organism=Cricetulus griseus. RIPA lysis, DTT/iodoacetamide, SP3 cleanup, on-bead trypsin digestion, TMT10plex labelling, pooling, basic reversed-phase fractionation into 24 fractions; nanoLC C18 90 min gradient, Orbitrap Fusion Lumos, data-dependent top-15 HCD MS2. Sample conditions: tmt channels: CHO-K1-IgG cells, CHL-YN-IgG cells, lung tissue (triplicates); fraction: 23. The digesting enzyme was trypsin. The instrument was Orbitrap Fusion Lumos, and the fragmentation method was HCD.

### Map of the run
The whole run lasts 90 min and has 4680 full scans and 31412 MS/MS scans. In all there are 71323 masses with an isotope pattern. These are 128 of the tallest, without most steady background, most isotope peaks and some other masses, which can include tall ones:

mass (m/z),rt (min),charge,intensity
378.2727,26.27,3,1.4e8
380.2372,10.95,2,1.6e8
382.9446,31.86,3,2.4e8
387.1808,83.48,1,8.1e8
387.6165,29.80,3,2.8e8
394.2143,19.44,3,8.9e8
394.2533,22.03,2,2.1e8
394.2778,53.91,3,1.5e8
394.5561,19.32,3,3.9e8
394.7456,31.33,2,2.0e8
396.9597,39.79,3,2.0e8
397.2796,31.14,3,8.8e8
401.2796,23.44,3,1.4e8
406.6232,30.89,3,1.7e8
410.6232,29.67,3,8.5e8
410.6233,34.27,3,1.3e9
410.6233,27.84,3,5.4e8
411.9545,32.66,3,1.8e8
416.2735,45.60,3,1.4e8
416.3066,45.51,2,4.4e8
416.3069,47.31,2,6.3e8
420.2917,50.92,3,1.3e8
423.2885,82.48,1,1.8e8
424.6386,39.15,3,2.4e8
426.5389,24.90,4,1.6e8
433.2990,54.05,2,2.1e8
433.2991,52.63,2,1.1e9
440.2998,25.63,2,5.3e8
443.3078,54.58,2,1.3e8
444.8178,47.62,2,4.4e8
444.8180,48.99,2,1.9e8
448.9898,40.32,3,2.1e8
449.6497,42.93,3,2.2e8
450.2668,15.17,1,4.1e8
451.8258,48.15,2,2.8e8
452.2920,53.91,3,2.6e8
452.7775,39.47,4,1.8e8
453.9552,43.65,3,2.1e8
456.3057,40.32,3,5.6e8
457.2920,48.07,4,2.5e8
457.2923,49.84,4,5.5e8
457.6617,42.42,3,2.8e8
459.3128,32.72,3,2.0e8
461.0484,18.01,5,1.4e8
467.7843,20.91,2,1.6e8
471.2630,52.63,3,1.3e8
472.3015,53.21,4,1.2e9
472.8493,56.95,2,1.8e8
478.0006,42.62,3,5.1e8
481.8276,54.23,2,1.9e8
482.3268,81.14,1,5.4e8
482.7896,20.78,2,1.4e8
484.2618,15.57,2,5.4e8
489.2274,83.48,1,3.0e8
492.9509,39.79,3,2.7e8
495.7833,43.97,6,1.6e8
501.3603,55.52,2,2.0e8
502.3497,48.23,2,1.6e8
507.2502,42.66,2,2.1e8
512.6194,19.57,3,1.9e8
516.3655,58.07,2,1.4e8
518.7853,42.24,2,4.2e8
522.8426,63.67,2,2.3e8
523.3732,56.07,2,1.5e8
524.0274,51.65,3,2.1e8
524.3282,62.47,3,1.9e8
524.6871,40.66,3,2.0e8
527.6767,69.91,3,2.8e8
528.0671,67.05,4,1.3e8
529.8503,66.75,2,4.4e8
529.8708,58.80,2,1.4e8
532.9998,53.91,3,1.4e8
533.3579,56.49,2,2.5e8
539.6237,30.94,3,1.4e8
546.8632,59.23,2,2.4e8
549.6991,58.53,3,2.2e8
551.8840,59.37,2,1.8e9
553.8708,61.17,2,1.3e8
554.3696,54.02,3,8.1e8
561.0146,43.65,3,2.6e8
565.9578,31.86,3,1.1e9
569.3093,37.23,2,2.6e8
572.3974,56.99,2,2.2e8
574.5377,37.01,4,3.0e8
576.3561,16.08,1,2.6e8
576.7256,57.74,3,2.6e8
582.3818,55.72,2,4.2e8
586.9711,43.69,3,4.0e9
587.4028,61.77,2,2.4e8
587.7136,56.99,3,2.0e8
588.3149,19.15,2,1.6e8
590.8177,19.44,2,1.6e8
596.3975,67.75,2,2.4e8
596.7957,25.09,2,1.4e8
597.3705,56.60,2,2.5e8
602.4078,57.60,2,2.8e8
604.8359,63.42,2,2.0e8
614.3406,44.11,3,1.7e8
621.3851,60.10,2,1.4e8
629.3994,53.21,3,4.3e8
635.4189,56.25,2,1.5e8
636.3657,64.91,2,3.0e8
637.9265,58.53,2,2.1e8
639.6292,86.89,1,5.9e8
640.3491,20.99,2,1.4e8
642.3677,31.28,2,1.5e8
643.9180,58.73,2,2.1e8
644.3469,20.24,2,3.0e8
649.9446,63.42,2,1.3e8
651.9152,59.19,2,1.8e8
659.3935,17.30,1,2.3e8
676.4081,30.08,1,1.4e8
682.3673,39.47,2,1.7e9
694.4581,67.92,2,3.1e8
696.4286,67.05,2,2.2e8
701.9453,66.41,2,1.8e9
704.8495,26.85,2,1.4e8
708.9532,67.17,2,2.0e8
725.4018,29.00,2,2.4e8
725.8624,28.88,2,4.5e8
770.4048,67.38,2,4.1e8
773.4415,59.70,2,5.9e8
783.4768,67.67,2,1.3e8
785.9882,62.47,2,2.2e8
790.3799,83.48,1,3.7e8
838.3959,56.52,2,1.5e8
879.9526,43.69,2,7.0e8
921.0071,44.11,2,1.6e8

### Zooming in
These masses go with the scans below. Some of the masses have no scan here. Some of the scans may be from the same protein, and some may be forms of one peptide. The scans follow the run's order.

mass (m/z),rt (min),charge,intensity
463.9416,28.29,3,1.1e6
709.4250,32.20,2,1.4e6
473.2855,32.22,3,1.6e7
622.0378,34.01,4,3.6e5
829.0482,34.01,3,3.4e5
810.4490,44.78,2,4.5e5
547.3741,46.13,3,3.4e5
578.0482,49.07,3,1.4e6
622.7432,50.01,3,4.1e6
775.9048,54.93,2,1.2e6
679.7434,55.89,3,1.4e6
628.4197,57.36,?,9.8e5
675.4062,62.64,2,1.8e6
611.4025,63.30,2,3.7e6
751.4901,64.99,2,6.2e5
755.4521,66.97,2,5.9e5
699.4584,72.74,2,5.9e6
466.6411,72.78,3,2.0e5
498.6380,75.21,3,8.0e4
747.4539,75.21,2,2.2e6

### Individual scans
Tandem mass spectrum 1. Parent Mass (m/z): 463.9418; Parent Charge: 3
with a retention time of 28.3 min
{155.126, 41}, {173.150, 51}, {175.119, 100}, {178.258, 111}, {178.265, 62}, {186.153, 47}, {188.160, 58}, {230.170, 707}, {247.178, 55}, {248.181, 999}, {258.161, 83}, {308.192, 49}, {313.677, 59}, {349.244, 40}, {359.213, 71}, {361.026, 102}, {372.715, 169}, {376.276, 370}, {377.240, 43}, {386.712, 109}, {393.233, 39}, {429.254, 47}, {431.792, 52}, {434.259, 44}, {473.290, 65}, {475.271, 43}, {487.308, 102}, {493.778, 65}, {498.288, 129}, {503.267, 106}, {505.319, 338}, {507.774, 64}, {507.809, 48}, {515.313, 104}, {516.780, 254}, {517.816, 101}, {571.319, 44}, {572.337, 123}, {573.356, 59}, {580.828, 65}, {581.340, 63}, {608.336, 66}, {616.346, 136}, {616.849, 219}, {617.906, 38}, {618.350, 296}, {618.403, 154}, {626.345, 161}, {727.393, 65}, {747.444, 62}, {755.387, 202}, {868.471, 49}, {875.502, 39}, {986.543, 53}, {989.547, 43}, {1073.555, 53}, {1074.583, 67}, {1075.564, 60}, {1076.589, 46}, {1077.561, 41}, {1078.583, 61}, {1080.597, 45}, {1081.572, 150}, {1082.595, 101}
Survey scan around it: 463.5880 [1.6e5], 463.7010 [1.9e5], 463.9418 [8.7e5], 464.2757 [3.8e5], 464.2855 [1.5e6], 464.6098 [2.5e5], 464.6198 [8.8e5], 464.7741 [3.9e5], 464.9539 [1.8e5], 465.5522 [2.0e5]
Possible peptides:
- [+229.1629]-ERQELEK[+229.1629]	0.65
- [+229.1629]-ERQEIEK[+229.1629]	0.30
Annotation (top candidate): 376.276 -> y1, 505.319 -> y2, 618.403 -> y3, 747.444 -> y4, 875.502 -> y5, 359.213 -> b1, 515.313 -> b2, 258.161 -> b2^2, 386.712 -> b4^2, 507.774 -> b6^2, 487.308 -> y2-H2O, 429.254 -> y5-H2O^2, 498.288 -> b2-NH3, 626.345 -> b3-NH3, 313.677 -> b3-NH3^2, 755.387 -> b4-NH3, 868.471 -> b5-NH3, 230.170 -> cleaved tag

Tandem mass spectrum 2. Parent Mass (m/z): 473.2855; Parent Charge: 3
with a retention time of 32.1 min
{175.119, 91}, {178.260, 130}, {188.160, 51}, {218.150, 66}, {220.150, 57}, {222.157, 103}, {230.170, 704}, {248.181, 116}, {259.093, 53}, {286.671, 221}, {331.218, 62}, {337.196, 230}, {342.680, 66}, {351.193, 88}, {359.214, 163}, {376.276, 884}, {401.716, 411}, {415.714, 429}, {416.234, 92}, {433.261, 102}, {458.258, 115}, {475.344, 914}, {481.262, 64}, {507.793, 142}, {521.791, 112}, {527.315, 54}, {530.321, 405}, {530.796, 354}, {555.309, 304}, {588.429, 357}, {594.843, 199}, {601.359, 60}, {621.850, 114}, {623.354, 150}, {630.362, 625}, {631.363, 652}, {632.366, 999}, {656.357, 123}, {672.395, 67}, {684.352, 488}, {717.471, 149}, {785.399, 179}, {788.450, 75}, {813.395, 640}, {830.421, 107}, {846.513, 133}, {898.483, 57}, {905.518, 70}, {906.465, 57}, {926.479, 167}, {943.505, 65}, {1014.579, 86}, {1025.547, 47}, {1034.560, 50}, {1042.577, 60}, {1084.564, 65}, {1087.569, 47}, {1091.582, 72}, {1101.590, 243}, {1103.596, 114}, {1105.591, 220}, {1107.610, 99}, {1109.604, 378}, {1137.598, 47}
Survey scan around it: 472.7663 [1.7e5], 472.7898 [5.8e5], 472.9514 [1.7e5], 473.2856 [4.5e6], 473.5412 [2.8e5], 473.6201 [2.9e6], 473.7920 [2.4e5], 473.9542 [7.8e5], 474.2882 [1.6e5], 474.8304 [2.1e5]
Possible peptides:
- [+229.1629]-EGREEIVK[+229.1629]	0.99
Annotation: 376.276 -> y1, 475.344 -> y2, 588.429 -> y3, 717.471 -> y4, 846.513 -> y5, 530.321 -> y7^2, 359.214 -> b1, 416.234 -> b2, 286.671 -> b3^2, 351.193 -> b4^2, 830.421 -> b5, 415.714 -> b5^2, 943.505 -> b6, 1042.577 -> b7, 521.791 -> b7^2, 555.309 -> b3-NH3, 684.352 -> b4-NH3, 342.680 -> b4-NH3^2, 813.395 -> b5-NH3, 926.479 -> b6-NH3, 1025.547 -> b7-NH3, 331.218 -> a1, 1014.579 -> a7, 259.093 -> internal EE, 230.170 -> cleaved tag

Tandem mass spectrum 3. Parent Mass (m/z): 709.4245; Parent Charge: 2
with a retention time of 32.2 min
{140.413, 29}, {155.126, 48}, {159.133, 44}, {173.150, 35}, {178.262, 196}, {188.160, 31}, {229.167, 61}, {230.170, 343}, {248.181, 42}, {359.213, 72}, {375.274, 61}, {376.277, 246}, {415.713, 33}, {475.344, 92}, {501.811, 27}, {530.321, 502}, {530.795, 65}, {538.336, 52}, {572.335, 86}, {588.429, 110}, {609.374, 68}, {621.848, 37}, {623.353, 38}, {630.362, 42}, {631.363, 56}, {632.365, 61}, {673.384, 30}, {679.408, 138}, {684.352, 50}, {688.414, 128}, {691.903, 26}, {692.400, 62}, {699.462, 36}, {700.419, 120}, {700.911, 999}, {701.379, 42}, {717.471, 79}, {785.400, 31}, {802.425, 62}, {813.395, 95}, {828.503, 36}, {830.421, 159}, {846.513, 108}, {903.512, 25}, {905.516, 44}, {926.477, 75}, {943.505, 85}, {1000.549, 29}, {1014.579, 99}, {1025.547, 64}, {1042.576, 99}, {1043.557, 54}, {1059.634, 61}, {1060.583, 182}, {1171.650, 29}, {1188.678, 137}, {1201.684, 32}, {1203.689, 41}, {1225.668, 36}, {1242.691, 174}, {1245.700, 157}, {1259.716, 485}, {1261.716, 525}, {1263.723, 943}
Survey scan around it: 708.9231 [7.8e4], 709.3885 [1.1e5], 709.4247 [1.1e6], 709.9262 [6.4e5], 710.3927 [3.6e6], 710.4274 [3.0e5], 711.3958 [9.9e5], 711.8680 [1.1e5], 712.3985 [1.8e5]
Same neutral mass as scan 2, in a different charge state and at about the same time. Shared peaks include scan 2's b6, b7, y1, y2, y3, y4, y5 and y7^2.
Possible peptides:
- [+229.1629]-EGREEIVK[+229.1629]	0.99
Annotation: 376.277 -> y1, 475.344 -> y2, 588.429 -> y3, 717.471 -> y4, 846.513 -> y5, 501.811 -> y6^2, 1059.634 -> y7, 530.321 -> y7^2, 359.213 -> b1, 572.335 -> b3, 701.379 -> b4, 830.421 -> b5, 415.713 -> b5^2, 943.505 -> b6, 1042.576 -> b7, 699.462 -> y4-H2O, 828.503 -> y5-H2O, 684.352 -> b4-NH3, 813.395 -> b5-NH3, 926.477 -> b6-NH3, 1025.547 -> b7-NH3, 673.384 -> a4, 802.425 -> a5, 1014.579 -> a7, 700.419 -> parent-H2O^2, 700.911 -> parent-NH3^2, 230.170 -> cleaved tag

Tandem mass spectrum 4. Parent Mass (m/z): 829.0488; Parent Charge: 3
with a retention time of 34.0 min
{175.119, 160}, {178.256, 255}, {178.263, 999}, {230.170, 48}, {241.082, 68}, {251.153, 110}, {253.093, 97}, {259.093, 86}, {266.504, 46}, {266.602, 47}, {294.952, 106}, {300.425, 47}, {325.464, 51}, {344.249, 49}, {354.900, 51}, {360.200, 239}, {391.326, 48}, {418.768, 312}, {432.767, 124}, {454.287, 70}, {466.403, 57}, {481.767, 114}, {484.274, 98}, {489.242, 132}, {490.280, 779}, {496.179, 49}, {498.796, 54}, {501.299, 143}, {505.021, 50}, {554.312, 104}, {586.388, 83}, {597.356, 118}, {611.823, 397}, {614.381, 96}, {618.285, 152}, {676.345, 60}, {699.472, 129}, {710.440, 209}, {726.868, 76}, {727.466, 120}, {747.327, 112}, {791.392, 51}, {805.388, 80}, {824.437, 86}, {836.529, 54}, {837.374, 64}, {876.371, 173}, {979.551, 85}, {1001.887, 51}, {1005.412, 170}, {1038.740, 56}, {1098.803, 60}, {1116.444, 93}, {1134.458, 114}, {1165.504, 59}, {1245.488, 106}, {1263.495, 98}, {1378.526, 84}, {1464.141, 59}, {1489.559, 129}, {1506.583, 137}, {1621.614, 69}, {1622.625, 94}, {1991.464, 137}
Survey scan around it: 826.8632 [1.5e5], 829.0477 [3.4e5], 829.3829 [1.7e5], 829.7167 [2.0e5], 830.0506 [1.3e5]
Possible peptides:
- [+229.1629]-RDLIHDQDEEEEEEEGQR	0.99
Annotation: 175.119 -> y1, 360.200 -> y3, 489.242 -> y4, 618.285 -> y5, 747.327 -> y6, 876.371 -> y7, 1005.412 -> y8, 1134.458 -> y9, 1263.495 -> y10, 1378.526 -> y11, 1506.583 -> y12, 1621.614 -> y13, 501.299 -> b2, 251.153 -> b2^2, 614.381 -> b3, 727.466 -> b4, 432.767 -> b5^2, 979.551 -> b6, 490.280 -> b6^2, 554.312 -> b7^2, 611.823 -> b8^2, 676.345 -> b9^2, 805.388 -> b11^2, 1116.444 -> y9-H2O, 1245.488 -> y10-H2O, 1489.559 -> y12-NH3, 484.274 -> b2-NH3, 597.356 -> b3-NH3, 710.440 -> b4-NH3, 481.767 -> b6-NH3^2, 586.388 -> a3, 699.472 -> a4, 241.082 -> internal EE-H2O, 253.093 -> internal HD, 259.093 -> internal EE, 496.179 -> internal HDQD, 230.170 -> cleaved tag, 1622.625 -> y13+i

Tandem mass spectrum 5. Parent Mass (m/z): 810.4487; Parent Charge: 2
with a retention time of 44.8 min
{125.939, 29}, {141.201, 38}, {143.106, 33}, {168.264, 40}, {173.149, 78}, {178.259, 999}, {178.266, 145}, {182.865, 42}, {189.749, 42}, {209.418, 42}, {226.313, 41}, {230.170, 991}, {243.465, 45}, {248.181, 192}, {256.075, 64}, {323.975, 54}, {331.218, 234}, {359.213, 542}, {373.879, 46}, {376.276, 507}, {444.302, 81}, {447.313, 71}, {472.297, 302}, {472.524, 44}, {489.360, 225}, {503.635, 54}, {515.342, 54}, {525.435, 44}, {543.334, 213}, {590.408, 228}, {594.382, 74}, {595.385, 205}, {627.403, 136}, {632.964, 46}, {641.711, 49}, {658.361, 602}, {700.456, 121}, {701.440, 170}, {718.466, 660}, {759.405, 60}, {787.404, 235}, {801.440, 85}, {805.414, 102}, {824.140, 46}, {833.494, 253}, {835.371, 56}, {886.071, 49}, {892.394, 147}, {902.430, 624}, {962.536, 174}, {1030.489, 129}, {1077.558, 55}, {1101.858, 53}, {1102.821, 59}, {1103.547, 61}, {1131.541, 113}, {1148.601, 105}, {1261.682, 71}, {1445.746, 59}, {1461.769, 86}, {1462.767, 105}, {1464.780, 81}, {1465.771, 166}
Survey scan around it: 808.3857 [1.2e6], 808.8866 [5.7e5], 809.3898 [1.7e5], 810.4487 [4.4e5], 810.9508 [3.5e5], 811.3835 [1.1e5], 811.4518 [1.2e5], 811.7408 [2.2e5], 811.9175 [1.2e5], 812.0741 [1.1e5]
Possible peptides:
- [+229.1629]-ELADEN[+0.9840]QTLK[+229.1629]	0.99
Annotation: 376.276 -> y1, 489.360 -> y2, 590.408 -> y3, 718.466 -> y4, 833.494 -> y5, 962.536 -> y6, 1077.558 -> y7, 1148.601 -> y8, 1261.682 -> y9, 359.213 -> b1, 472.297 -> b2, 543.334 -> b3, 658.361 -> b4, 787.404 -> b5, 902.430 -> b6, 1030.489 -> b7, 1131.541 -> b8, 700.456 -> y4-H2O, 701.440 -> y4-NH3, 331.218 -> a1, 444.302 -> a2, 515.342 -> a3, 759.405 -> a5, 1103.547 -> a8, 801.440 -> parent-H2O^2, 230.170 -> cleaved tag

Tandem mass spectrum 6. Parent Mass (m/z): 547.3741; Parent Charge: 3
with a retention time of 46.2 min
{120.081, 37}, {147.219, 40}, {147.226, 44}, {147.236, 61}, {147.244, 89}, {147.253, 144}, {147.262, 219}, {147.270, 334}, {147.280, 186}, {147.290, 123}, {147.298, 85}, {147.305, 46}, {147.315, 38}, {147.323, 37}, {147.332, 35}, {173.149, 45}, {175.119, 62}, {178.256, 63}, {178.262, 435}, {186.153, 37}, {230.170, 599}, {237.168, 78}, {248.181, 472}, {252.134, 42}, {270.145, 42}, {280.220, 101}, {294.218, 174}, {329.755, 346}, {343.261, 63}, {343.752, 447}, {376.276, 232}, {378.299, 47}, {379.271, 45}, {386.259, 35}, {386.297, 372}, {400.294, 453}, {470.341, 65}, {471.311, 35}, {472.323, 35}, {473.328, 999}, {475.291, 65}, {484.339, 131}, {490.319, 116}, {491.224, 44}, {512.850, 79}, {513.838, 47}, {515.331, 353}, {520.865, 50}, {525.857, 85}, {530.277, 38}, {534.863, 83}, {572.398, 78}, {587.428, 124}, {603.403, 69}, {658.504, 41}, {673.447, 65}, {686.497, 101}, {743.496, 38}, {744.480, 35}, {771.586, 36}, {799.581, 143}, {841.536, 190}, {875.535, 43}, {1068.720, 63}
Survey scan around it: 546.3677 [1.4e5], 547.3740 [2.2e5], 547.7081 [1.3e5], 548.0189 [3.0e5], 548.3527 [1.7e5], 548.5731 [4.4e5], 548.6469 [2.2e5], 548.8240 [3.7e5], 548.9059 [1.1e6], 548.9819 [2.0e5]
Possible peptides:
- [+229.1629]-K[+229.1629]VIPATVPK[+229.1629]	0.99
Annotation: 376.276 -> y1, 473.328 -> y2, 237.168 -> y2^2, 572.398 -> y3, 673.447 -> y4, 744.480 -> y5, 841.536 -> y6, 587.428 -> b1, 294.218 -> b1^2, 686.497 -> b2, 343.752 -> b2^2, 799.581 -> b3, 400.294 -> b3^2, 484.339 -> b5^2, 1068.720 -> b6, 534.863 -> b6^2, 525.857 -> b6-H2O^2, 658.504 -> a2, 771.586 -> a3, 252.134 -> internal PAT-H2O, 270.145 -> internal PAT, 230.170 -> cleaved tag

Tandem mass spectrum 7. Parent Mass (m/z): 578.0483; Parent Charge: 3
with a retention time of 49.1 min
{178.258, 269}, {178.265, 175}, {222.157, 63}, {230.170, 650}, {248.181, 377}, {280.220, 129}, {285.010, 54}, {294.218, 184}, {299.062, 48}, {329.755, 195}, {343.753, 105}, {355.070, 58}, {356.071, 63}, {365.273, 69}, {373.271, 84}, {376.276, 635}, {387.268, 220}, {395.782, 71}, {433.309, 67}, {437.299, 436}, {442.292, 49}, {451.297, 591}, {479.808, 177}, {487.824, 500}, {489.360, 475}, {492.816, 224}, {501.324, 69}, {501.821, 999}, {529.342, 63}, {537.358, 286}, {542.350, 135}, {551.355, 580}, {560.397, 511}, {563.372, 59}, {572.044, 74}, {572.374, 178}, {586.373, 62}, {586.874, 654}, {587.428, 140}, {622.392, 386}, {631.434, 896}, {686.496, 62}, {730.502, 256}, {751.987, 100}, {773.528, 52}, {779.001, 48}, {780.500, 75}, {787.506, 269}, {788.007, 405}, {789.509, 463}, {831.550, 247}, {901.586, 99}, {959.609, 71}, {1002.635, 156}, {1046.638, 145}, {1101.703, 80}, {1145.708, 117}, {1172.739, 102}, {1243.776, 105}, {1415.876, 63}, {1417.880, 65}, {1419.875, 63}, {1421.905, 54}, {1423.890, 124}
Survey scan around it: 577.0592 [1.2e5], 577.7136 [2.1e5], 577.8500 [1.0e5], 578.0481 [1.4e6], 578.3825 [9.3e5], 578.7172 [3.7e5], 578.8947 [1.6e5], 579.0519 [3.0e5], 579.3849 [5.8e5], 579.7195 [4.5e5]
Possible peptides:
- [+229.1629]-K[+229.1629]VSQTVAALK[+229.1629]	0.99
Annotation: 376.276 -> y1, 489.360 -> y2, 560.397 -> y3, 631.434 -> y4, 730.502 -> y5, 831.550 -> y6, 959.609 -> y7, 1046.638 -> y8, 1145.708 -> y9, 587.428 -> b1, 294.218 -> b1^2, 686.496 -> b2, 343.753 -> b2^2, 773.528 -> b3, 387.268 -> b3^2, 901.586 -> b4, 451.297 -> b4^2, 1002.635 -> b5, 501.821 -> b5^2, 1101.703 -> b6, 551.355 -> b6^2, 1172.739 -> b7, 586.874 -> b7^2, 1243.776 -> b8, 622.392 -> b8^2, 442.292 -> b4-H2O^2, 492.816 -> b5-H2O^2, 542.350 -> b6-H2O^2, 572.044 -> parent-H2O^3, 572.374 -> parent-NH3^3, 230.170 -> cleaved tag

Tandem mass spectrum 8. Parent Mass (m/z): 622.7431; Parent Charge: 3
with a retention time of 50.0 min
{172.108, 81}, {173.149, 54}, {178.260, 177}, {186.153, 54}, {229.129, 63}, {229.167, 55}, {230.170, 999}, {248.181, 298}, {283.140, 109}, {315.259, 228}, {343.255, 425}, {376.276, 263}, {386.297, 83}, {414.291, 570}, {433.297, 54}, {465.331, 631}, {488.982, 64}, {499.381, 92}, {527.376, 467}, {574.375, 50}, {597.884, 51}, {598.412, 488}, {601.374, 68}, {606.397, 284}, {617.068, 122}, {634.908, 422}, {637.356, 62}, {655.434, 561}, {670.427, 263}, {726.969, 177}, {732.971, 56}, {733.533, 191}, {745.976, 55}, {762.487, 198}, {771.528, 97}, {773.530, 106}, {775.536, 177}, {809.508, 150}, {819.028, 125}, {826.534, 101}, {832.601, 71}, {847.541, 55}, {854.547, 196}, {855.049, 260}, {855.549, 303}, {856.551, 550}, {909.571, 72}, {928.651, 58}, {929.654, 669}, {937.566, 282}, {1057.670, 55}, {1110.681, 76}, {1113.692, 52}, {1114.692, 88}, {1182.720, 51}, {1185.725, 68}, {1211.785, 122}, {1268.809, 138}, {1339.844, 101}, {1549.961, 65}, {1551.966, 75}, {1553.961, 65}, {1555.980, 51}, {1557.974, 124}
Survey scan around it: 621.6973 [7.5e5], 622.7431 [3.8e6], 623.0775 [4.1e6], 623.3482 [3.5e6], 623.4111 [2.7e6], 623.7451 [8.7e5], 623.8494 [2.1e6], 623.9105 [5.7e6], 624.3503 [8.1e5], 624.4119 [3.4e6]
Possible peptides:
- [+229.1629]-LALAGPGQPVK[+229.1629]K[+229.1629]	0.99
Annotation: 376.276 -> y1, 733.533 -> y2, 832.601 -> y3, 929.654 -> y4, 465.331 -> y4^2, 1211.785 -> y7, 606.397 -> y7^2, 1268.809 -> y8, 634.908 -> y8^2, 1339.844 -> y9, 670.427 -> y9^2, 726.969 -> y10^2, 762.487 -> y11^2, 343.255 -> b1, 414.291 -> b2, 527.376 -> b3, 598.412 -> b4, 655.434 -> b5, 809.508 -> b7, 937.566 -> b8, 745.976 -> b11^2, 597.884 -> y7-NH3^2, 315.259 -> a1, 386.297 -> a2, 499.381 -> a3, 909.571 -> a8, 617.068 -> parent-NH3^3, 283.140 -> internal PGQ, 230.170 -> cleaved tag

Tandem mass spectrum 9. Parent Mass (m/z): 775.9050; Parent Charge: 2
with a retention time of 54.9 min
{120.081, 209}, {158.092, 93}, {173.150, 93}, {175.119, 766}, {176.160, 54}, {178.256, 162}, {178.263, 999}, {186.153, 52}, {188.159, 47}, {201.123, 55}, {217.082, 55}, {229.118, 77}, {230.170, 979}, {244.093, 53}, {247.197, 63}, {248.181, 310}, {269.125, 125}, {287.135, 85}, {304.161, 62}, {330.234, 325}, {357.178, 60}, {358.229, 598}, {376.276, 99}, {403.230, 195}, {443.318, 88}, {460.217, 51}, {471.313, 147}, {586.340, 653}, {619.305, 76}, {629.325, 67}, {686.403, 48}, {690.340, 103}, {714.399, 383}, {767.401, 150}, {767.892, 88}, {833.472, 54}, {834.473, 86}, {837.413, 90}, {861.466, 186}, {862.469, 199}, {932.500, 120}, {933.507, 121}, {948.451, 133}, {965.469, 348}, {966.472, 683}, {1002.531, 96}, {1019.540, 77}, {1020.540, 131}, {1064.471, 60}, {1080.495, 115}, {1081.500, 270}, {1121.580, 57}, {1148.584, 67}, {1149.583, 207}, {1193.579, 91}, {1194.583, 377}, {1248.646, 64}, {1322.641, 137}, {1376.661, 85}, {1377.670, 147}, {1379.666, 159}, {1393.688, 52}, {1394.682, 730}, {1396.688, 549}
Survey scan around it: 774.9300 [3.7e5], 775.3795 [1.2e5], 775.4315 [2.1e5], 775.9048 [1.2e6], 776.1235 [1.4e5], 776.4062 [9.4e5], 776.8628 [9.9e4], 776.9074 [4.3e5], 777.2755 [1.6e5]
Possible peptides:
- [+229.1629]-QIDQFASEVER	0.99
Annotation: 175.119 -> y1, 304.161 -> y2, 403.230 -> y3, 619.305 -> y5, 690.340 -> y6, 837.413 -> y7, 965.469 -> y8, 1080.495 -> y9, 1193.579 -> y10, 358.229 -> b1, 471.313 -> b2, 586.340 -> b3, 714.399 -> b4, 861.466 -> b5, 932.500 -> b6, 1019.540 -> b7, 1148.584 -> b8, 158.092 -> y1-NH3, 287.135 -> y2-NH3, 948.451 -> y8-NH3, 330.234 -> a1, 443.318 -> a2, 686.403 -> a4, 833.472 -> a5, 357.178 -> internal IDQ, 120.081 -> F immonium, 230.170 -> cleaved tag, 862.469 -> b5+i, 933.507 -> b6+i

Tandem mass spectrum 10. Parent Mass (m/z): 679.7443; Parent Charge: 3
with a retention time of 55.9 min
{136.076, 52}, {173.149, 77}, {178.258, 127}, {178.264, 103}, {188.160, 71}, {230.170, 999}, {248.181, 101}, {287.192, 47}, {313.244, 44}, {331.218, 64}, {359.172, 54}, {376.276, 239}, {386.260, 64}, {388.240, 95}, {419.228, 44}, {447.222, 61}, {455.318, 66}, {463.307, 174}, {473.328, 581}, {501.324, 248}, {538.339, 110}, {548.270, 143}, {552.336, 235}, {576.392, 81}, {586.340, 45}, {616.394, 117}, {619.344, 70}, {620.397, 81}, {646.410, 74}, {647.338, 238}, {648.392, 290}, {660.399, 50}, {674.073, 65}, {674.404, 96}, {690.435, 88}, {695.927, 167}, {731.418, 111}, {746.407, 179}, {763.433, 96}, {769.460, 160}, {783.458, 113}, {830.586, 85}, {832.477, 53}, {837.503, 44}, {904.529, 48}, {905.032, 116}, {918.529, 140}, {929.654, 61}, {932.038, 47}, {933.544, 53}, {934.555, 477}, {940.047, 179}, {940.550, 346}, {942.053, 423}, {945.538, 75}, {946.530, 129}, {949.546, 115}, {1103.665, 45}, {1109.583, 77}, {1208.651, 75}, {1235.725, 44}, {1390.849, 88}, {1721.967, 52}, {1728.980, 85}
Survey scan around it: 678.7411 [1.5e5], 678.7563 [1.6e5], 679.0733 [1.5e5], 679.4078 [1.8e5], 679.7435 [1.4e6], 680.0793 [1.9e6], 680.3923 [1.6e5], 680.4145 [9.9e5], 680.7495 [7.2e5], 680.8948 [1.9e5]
Possible peptides:
- [+229.1629]-GC[+57.0215]TVVK[+229.1629]PFNLSK[+229.1629]	0.99
Annotation: 376.276 -> y1, 463.307 -> y2, 576.392 -> y3, 690.435 -> y4, 837.503 -> y5, 934.555 -> y6, 646.410 -> y7^2, 287.192 -> b1, 447.222 -> b2, 548.270 -> b3, 647.338 -> b4, 746.407 -> b5, 1103.665 -> b6, 552.336 -> b6^2, 731.418 -> b9^2, 419.228 -> a2, 619.344 -> a4, 674.073 -> parent-NH3^3, 359.172 -> internal PFN, 230.170 -> cleaved tag, 674.404 -> parent-NH3^3+i
Likely interfering peptide: [+229.1629]-TGIFPSNYVK[+229.1629]PK[+229.1629]/3 at m/z 680.08, with 388.240 -> b2, 473.328 -> y2, 501.324 -> b3, 648.392 -> b4, 830.586 -> y3, 832.477 -> b6, 929.654 -> y4, 1109.583 -> b8, 1208.651 -> b9, 1390.849 -> y8

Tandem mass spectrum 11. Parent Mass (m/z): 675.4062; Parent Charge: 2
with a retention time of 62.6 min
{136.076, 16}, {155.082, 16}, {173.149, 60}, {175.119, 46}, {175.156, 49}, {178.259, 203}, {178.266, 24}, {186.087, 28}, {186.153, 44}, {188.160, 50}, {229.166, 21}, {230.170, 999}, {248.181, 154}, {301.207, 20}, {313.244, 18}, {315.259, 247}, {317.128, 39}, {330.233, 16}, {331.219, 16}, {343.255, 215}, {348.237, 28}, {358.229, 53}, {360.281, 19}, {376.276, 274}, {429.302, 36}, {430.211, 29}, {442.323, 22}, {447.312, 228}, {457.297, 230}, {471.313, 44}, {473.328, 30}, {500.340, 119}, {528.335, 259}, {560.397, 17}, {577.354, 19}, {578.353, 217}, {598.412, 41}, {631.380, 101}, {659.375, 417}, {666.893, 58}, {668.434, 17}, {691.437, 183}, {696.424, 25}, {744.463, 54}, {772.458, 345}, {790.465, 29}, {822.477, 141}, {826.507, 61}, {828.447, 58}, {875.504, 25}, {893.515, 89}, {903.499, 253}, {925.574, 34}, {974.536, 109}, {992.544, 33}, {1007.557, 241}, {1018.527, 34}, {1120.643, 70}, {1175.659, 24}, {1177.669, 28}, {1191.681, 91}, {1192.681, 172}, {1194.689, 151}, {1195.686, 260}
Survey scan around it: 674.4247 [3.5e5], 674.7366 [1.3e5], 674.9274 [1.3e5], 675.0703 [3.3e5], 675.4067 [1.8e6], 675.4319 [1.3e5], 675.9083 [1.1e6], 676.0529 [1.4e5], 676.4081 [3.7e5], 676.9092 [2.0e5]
Possible peptides:
- [+229.1629]-INAMLMAK[+229.1629]	0.99
Annotation: 376.276 -> y1, 447.312 -> y2, 578.353 -> y3, 691.437 -> y4, 822.477 -> y5, 893.515 -> y6, 1007.557 -> y7, 343.255 -> b1, 457.297 -> b2, 528.335 -> b3, 659.375 -> b4, 772.458 -> b5, 903.499 -> b6, 974.536 -> b7, 315.259 -> a1, 429.302 -> a2, 500.340 -> a3, 631.380 -> a4, 744.463 -> a5, 875.504 -> a6, 666.893 -> parent-NH3^2, 186.087 -> internal NA, 317.128 -> internal NAM, 430.211 -> internal NAML, 230.170 -> cleaved tag

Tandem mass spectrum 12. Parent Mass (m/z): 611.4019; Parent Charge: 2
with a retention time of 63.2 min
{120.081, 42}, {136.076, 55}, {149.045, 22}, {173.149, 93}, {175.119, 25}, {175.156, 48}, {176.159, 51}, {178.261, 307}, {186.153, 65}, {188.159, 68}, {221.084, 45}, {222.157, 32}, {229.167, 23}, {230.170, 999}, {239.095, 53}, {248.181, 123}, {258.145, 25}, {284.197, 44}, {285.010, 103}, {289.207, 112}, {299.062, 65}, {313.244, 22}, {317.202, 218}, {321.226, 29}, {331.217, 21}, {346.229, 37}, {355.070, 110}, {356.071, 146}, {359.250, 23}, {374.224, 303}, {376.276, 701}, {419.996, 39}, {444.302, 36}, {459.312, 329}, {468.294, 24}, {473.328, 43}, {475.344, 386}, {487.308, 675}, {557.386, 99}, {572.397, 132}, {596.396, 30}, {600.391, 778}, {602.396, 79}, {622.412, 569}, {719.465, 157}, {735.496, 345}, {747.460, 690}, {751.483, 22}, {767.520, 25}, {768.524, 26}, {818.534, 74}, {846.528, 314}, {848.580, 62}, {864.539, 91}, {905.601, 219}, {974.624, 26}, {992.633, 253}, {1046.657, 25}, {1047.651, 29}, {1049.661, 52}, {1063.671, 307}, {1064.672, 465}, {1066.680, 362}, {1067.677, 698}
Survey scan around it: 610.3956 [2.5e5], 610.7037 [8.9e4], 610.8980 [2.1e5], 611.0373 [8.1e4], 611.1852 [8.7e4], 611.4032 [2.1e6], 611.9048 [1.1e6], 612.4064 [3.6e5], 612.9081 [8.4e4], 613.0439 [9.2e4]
Possible peptides:
- [+229.1629]-SGLLFVK[+229.1629]	0.99
Annotation: 376.276 -> y1, 475.344 -> y2, 622.412 -> y3, 735.496 -> y4, 848.580 -> y5, 905.601 -> y6, 317.202 -> b1, 374.224 -> b2, 487.308 -> b3, 600.391 -> b4, 747.460 -> b5, 846.528 -> b6, 359.250 -> y1-NH3, 289.207 -> a1, 346.229 -> a2, 459.312 -> a3, 572.397 -> a4, 719.465 -> a5, 818.534 -> a6, 602.396 -> parent-H2O^2, 284.197 -> internal GLL, 120.081 -> F immonium, 230.170 -> cleaved tag

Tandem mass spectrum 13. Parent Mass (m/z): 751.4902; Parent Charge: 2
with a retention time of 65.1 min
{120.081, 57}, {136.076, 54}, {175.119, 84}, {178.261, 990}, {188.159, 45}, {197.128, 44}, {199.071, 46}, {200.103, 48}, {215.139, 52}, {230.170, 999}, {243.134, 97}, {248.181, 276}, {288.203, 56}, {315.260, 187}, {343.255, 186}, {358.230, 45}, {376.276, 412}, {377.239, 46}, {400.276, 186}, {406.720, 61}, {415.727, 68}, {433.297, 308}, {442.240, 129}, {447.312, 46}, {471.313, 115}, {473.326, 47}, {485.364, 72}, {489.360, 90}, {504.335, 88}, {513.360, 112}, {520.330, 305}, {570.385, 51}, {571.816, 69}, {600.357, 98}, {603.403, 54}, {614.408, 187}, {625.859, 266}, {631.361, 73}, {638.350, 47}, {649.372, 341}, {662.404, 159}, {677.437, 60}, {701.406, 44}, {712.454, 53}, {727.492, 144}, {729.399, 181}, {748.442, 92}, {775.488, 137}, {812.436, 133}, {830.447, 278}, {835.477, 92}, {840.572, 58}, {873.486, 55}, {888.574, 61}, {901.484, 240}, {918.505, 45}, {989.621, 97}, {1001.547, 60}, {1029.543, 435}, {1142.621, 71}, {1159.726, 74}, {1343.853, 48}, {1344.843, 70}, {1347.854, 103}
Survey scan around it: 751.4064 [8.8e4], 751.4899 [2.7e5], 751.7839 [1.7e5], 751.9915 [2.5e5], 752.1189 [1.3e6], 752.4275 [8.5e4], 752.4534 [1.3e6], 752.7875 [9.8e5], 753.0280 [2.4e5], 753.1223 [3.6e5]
Possible peptides:
- [+229.1629]-IGITILGTGAK[+229.1629]	0.99
Annotation: 376.276 -> y1, 447.312 -> y2, 504.335 -> y3, 662.404 -> y5, 775.488 -> y6, 888.574 -> y7, 989.621 -> y8, 1159.726 -> y10, 343.255 -> b1, 400.276 -> b2, 513.360 -> b3, 614.408 -> b4, 727.492 -> b5, 840.572 -> b6, 315.260 -> a1, 485.364 -> a3, 230.170 -> cleaved tag

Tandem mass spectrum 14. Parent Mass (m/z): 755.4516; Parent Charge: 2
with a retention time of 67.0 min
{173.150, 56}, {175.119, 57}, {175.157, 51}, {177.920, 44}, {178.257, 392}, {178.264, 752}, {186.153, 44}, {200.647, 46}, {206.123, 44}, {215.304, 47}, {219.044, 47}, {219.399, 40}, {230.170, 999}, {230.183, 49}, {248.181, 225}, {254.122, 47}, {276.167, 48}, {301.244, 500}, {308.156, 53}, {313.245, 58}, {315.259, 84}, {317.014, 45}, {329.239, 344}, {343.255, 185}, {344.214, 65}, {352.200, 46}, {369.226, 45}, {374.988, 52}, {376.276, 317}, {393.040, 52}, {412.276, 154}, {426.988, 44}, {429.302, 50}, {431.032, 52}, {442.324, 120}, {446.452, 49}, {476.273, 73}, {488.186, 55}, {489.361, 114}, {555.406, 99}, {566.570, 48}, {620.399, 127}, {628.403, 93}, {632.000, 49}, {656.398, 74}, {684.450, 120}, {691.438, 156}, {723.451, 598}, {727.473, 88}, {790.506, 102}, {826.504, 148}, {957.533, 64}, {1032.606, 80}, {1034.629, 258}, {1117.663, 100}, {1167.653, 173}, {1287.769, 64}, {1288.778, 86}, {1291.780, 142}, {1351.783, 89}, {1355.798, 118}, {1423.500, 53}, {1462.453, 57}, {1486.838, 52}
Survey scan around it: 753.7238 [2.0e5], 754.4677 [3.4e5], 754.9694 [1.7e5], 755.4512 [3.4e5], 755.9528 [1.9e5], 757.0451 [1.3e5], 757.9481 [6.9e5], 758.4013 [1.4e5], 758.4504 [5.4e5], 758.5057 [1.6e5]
Possible peptides:
- [+229.1629]-VM[+15.9949]PFVAMIK[+229.1629]	0.99
Annotation: 376.276 -> y1, 489.361 -> y2, 620.399 -> y3, 691.438 -> y4, 790.506 -> y5, 1034.629 -> y7, 329.239 -> b1, 476.273 -> b2, 1117.663 -> y8-CH4SO, 412.276 -> b2-CH4SO, 656.398 -> b4-CH4SO, 826.504 -> b6-CH4SO, 301.244 -> a1, 723.451 -> parent-CH4SO^2, 230.170 -> cleaved tag

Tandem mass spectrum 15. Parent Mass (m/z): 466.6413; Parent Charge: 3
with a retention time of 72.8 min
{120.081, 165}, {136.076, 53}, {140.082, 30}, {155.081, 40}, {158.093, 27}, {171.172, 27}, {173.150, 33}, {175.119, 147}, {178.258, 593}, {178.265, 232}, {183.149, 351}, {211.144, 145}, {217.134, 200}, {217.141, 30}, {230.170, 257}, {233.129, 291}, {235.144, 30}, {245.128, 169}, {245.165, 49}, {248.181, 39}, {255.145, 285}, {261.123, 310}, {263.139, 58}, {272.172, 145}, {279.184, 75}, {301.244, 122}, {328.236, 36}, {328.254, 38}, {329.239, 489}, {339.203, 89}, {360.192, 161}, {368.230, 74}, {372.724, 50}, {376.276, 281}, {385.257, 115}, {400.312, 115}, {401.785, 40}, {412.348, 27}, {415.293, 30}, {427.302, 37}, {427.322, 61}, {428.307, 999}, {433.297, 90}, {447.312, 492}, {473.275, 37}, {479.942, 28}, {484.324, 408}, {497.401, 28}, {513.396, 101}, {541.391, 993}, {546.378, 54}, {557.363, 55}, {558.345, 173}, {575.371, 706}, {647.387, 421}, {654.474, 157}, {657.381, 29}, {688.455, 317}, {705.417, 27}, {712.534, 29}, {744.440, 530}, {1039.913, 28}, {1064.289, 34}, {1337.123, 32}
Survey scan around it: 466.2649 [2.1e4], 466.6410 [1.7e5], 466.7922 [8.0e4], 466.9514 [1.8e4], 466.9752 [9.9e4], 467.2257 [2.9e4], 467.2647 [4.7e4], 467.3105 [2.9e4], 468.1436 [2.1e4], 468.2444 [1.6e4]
Possible peptides:
- [+229.1629]-VVLIPYVLPR	0.99
Annotation: 175.119 -> y1, 272.172 -> y2, 385.257 -> y3, 484.324 -> y4, 647.387 -> y5, 744.440 -> y6, 372.724 -> y6^2, 329.239 -> b1, 428.307 -> b2, 541.391 -> b3, 654.474 -> b4, 158.093 -> y1-NH3, 255.145 -> y2-NH3, 368.230 -> y3-NH3, 301.244 -> a1, 400.312 -> a2, 513.396 -> a3, 183.149 -> internal IP-CO, 211.144 -> internal IP, 233.129 -> internal PY-CO, 235.144 -> internal YV-CO, 261.123 -> internal PY, 263.139 -> internal YV, 360.192 -> internal PYV, 473.275 -> internal IPYV, 136.076 -> Y immonium, 230.170 -> cleaved tag

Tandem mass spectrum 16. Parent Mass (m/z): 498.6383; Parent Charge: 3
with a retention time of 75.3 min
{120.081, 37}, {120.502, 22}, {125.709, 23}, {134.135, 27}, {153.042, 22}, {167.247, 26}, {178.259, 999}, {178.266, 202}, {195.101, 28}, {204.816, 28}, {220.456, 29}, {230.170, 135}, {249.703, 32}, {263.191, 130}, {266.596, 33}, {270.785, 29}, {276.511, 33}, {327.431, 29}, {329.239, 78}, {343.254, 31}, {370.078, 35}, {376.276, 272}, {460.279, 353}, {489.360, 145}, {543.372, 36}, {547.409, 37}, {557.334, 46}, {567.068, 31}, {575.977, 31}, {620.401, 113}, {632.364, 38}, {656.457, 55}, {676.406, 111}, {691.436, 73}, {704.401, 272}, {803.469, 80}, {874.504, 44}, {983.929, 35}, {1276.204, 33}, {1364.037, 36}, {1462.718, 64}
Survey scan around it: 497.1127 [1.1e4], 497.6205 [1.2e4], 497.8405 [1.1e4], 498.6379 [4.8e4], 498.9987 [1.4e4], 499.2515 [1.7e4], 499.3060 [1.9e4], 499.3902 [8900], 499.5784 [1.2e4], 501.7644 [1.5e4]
Compared with scan 14, the neutral mass is about 16.00 Da lighter. The peaks in common include scan 14's b1, y1, y2, y3 and y4. Shifted by that mass: that scan's b2 to 460.279.
Possible peptides:
- [+229.1629]-VMPFVAMIK[+229.1629]	0.99
Annotation: 376.276 -> y1, 489.360 -> y2, 620.401 -> y3, 691.436 -> y4, 329.239 -> b1, 460.279 -> b2, 557.334 -> b3, 704.401 -> b4, 803.469 -> b5, 874.504 -> b6, 676.406 -> a4, 120.081 -> F immonium, 230.170 -> cleaved tag

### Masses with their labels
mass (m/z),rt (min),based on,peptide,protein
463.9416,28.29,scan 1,[+229.1629]-ERQELEK[+229.1629] (I or L uncertain),Tpx2
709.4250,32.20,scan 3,[+229.1629]-EGREEIVK[+229.1629],Aacs
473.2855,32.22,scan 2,[+229.1629]-EGREEIVK[+229.1629],Aacs
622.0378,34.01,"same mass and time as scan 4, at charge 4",[+229.1629]-RDLIHDQDEEEEEEEGQR,Nsfl1c
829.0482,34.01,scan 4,[+229.1629]-RDLIHDQDEEEEEEEGQR,Nsfl1c
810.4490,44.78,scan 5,[+229.1629]-ELADEN[+0.9840]QTLK[+229.1629],Nsfl1c
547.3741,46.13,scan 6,[+229.1629]-K[+229.1629]VIPATVPK[+229.1629],Tpx2
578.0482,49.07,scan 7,[+229.1629]-K[+229.1629]VSQTVAALK[+229.1629],Rnaseh2b
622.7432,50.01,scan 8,[+229.1629]-LALAGPGQPVK[+229.1629]K[+229.1629],Tpx2
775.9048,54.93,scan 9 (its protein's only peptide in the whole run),[+229.1629]-QIDQFASEVER,Dehydrogenase/reductase SDR family member 6 (A0A8C2LM12) (rests on one peptide)
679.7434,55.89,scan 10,[+229.1629]-GC[+57.0215]TVVK[+229.1629]PFNLSK[+229.1629],Tpx2
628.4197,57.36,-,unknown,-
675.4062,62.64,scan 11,[+229.1629]-INAMLMAK[+229.1629],Khdc4
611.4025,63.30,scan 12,[+229.1629]-SGLLFVK[+229.1629],Rnaseh2b
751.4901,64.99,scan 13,[+229.1629]-IGITILGTGAK[+229.1629],Aacs
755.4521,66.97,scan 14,[+229.1629]-VM[+15.9949]PFVAMIK[+229.1629],Lars1
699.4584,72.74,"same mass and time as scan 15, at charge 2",[+229.1629]-VVLIPYVLPR,Aacs
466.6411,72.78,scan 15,[+229.1629]-VVLIPYVLPR,Aacs
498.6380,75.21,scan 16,[+229.1629]-VMPFVAMIK[+229.1629],Lars1
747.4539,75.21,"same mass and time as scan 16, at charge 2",[+229.1629]-VMPFVAMIK[+229.1629],Lars1

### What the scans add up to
- Scans 1, 6, 8 and 10: 4 peptides of Targeting protein for Xklp2 isoform X1 (Tpx2, A0A9J7G6C5). These scans cover residues 238-249, 304-315, 479-487 and 672-678 of its 748 residues.
- Scans 2, 3, 13 and 15: 3 peptides of Acetoacetyl-CoA synthetase (Aacs, A0A8C2MQ59). These scans cover residues 121-128, 236-245 and 373-383 of its 672 residues.
- Scans 4 and 5: 2 peptides of NSFL1 cofactor p47 (Nsfl1c, G3H6Y6). These scans cover residues 76-93 and 349-358 of its 372 residues.
- Scans 7 and 12: 2 peptides of Ribonuclease H2 subunit B (Rnaseh2b, A0A061IKH0). These scans cover residues 32-38 and 166-175 of its 307 residues.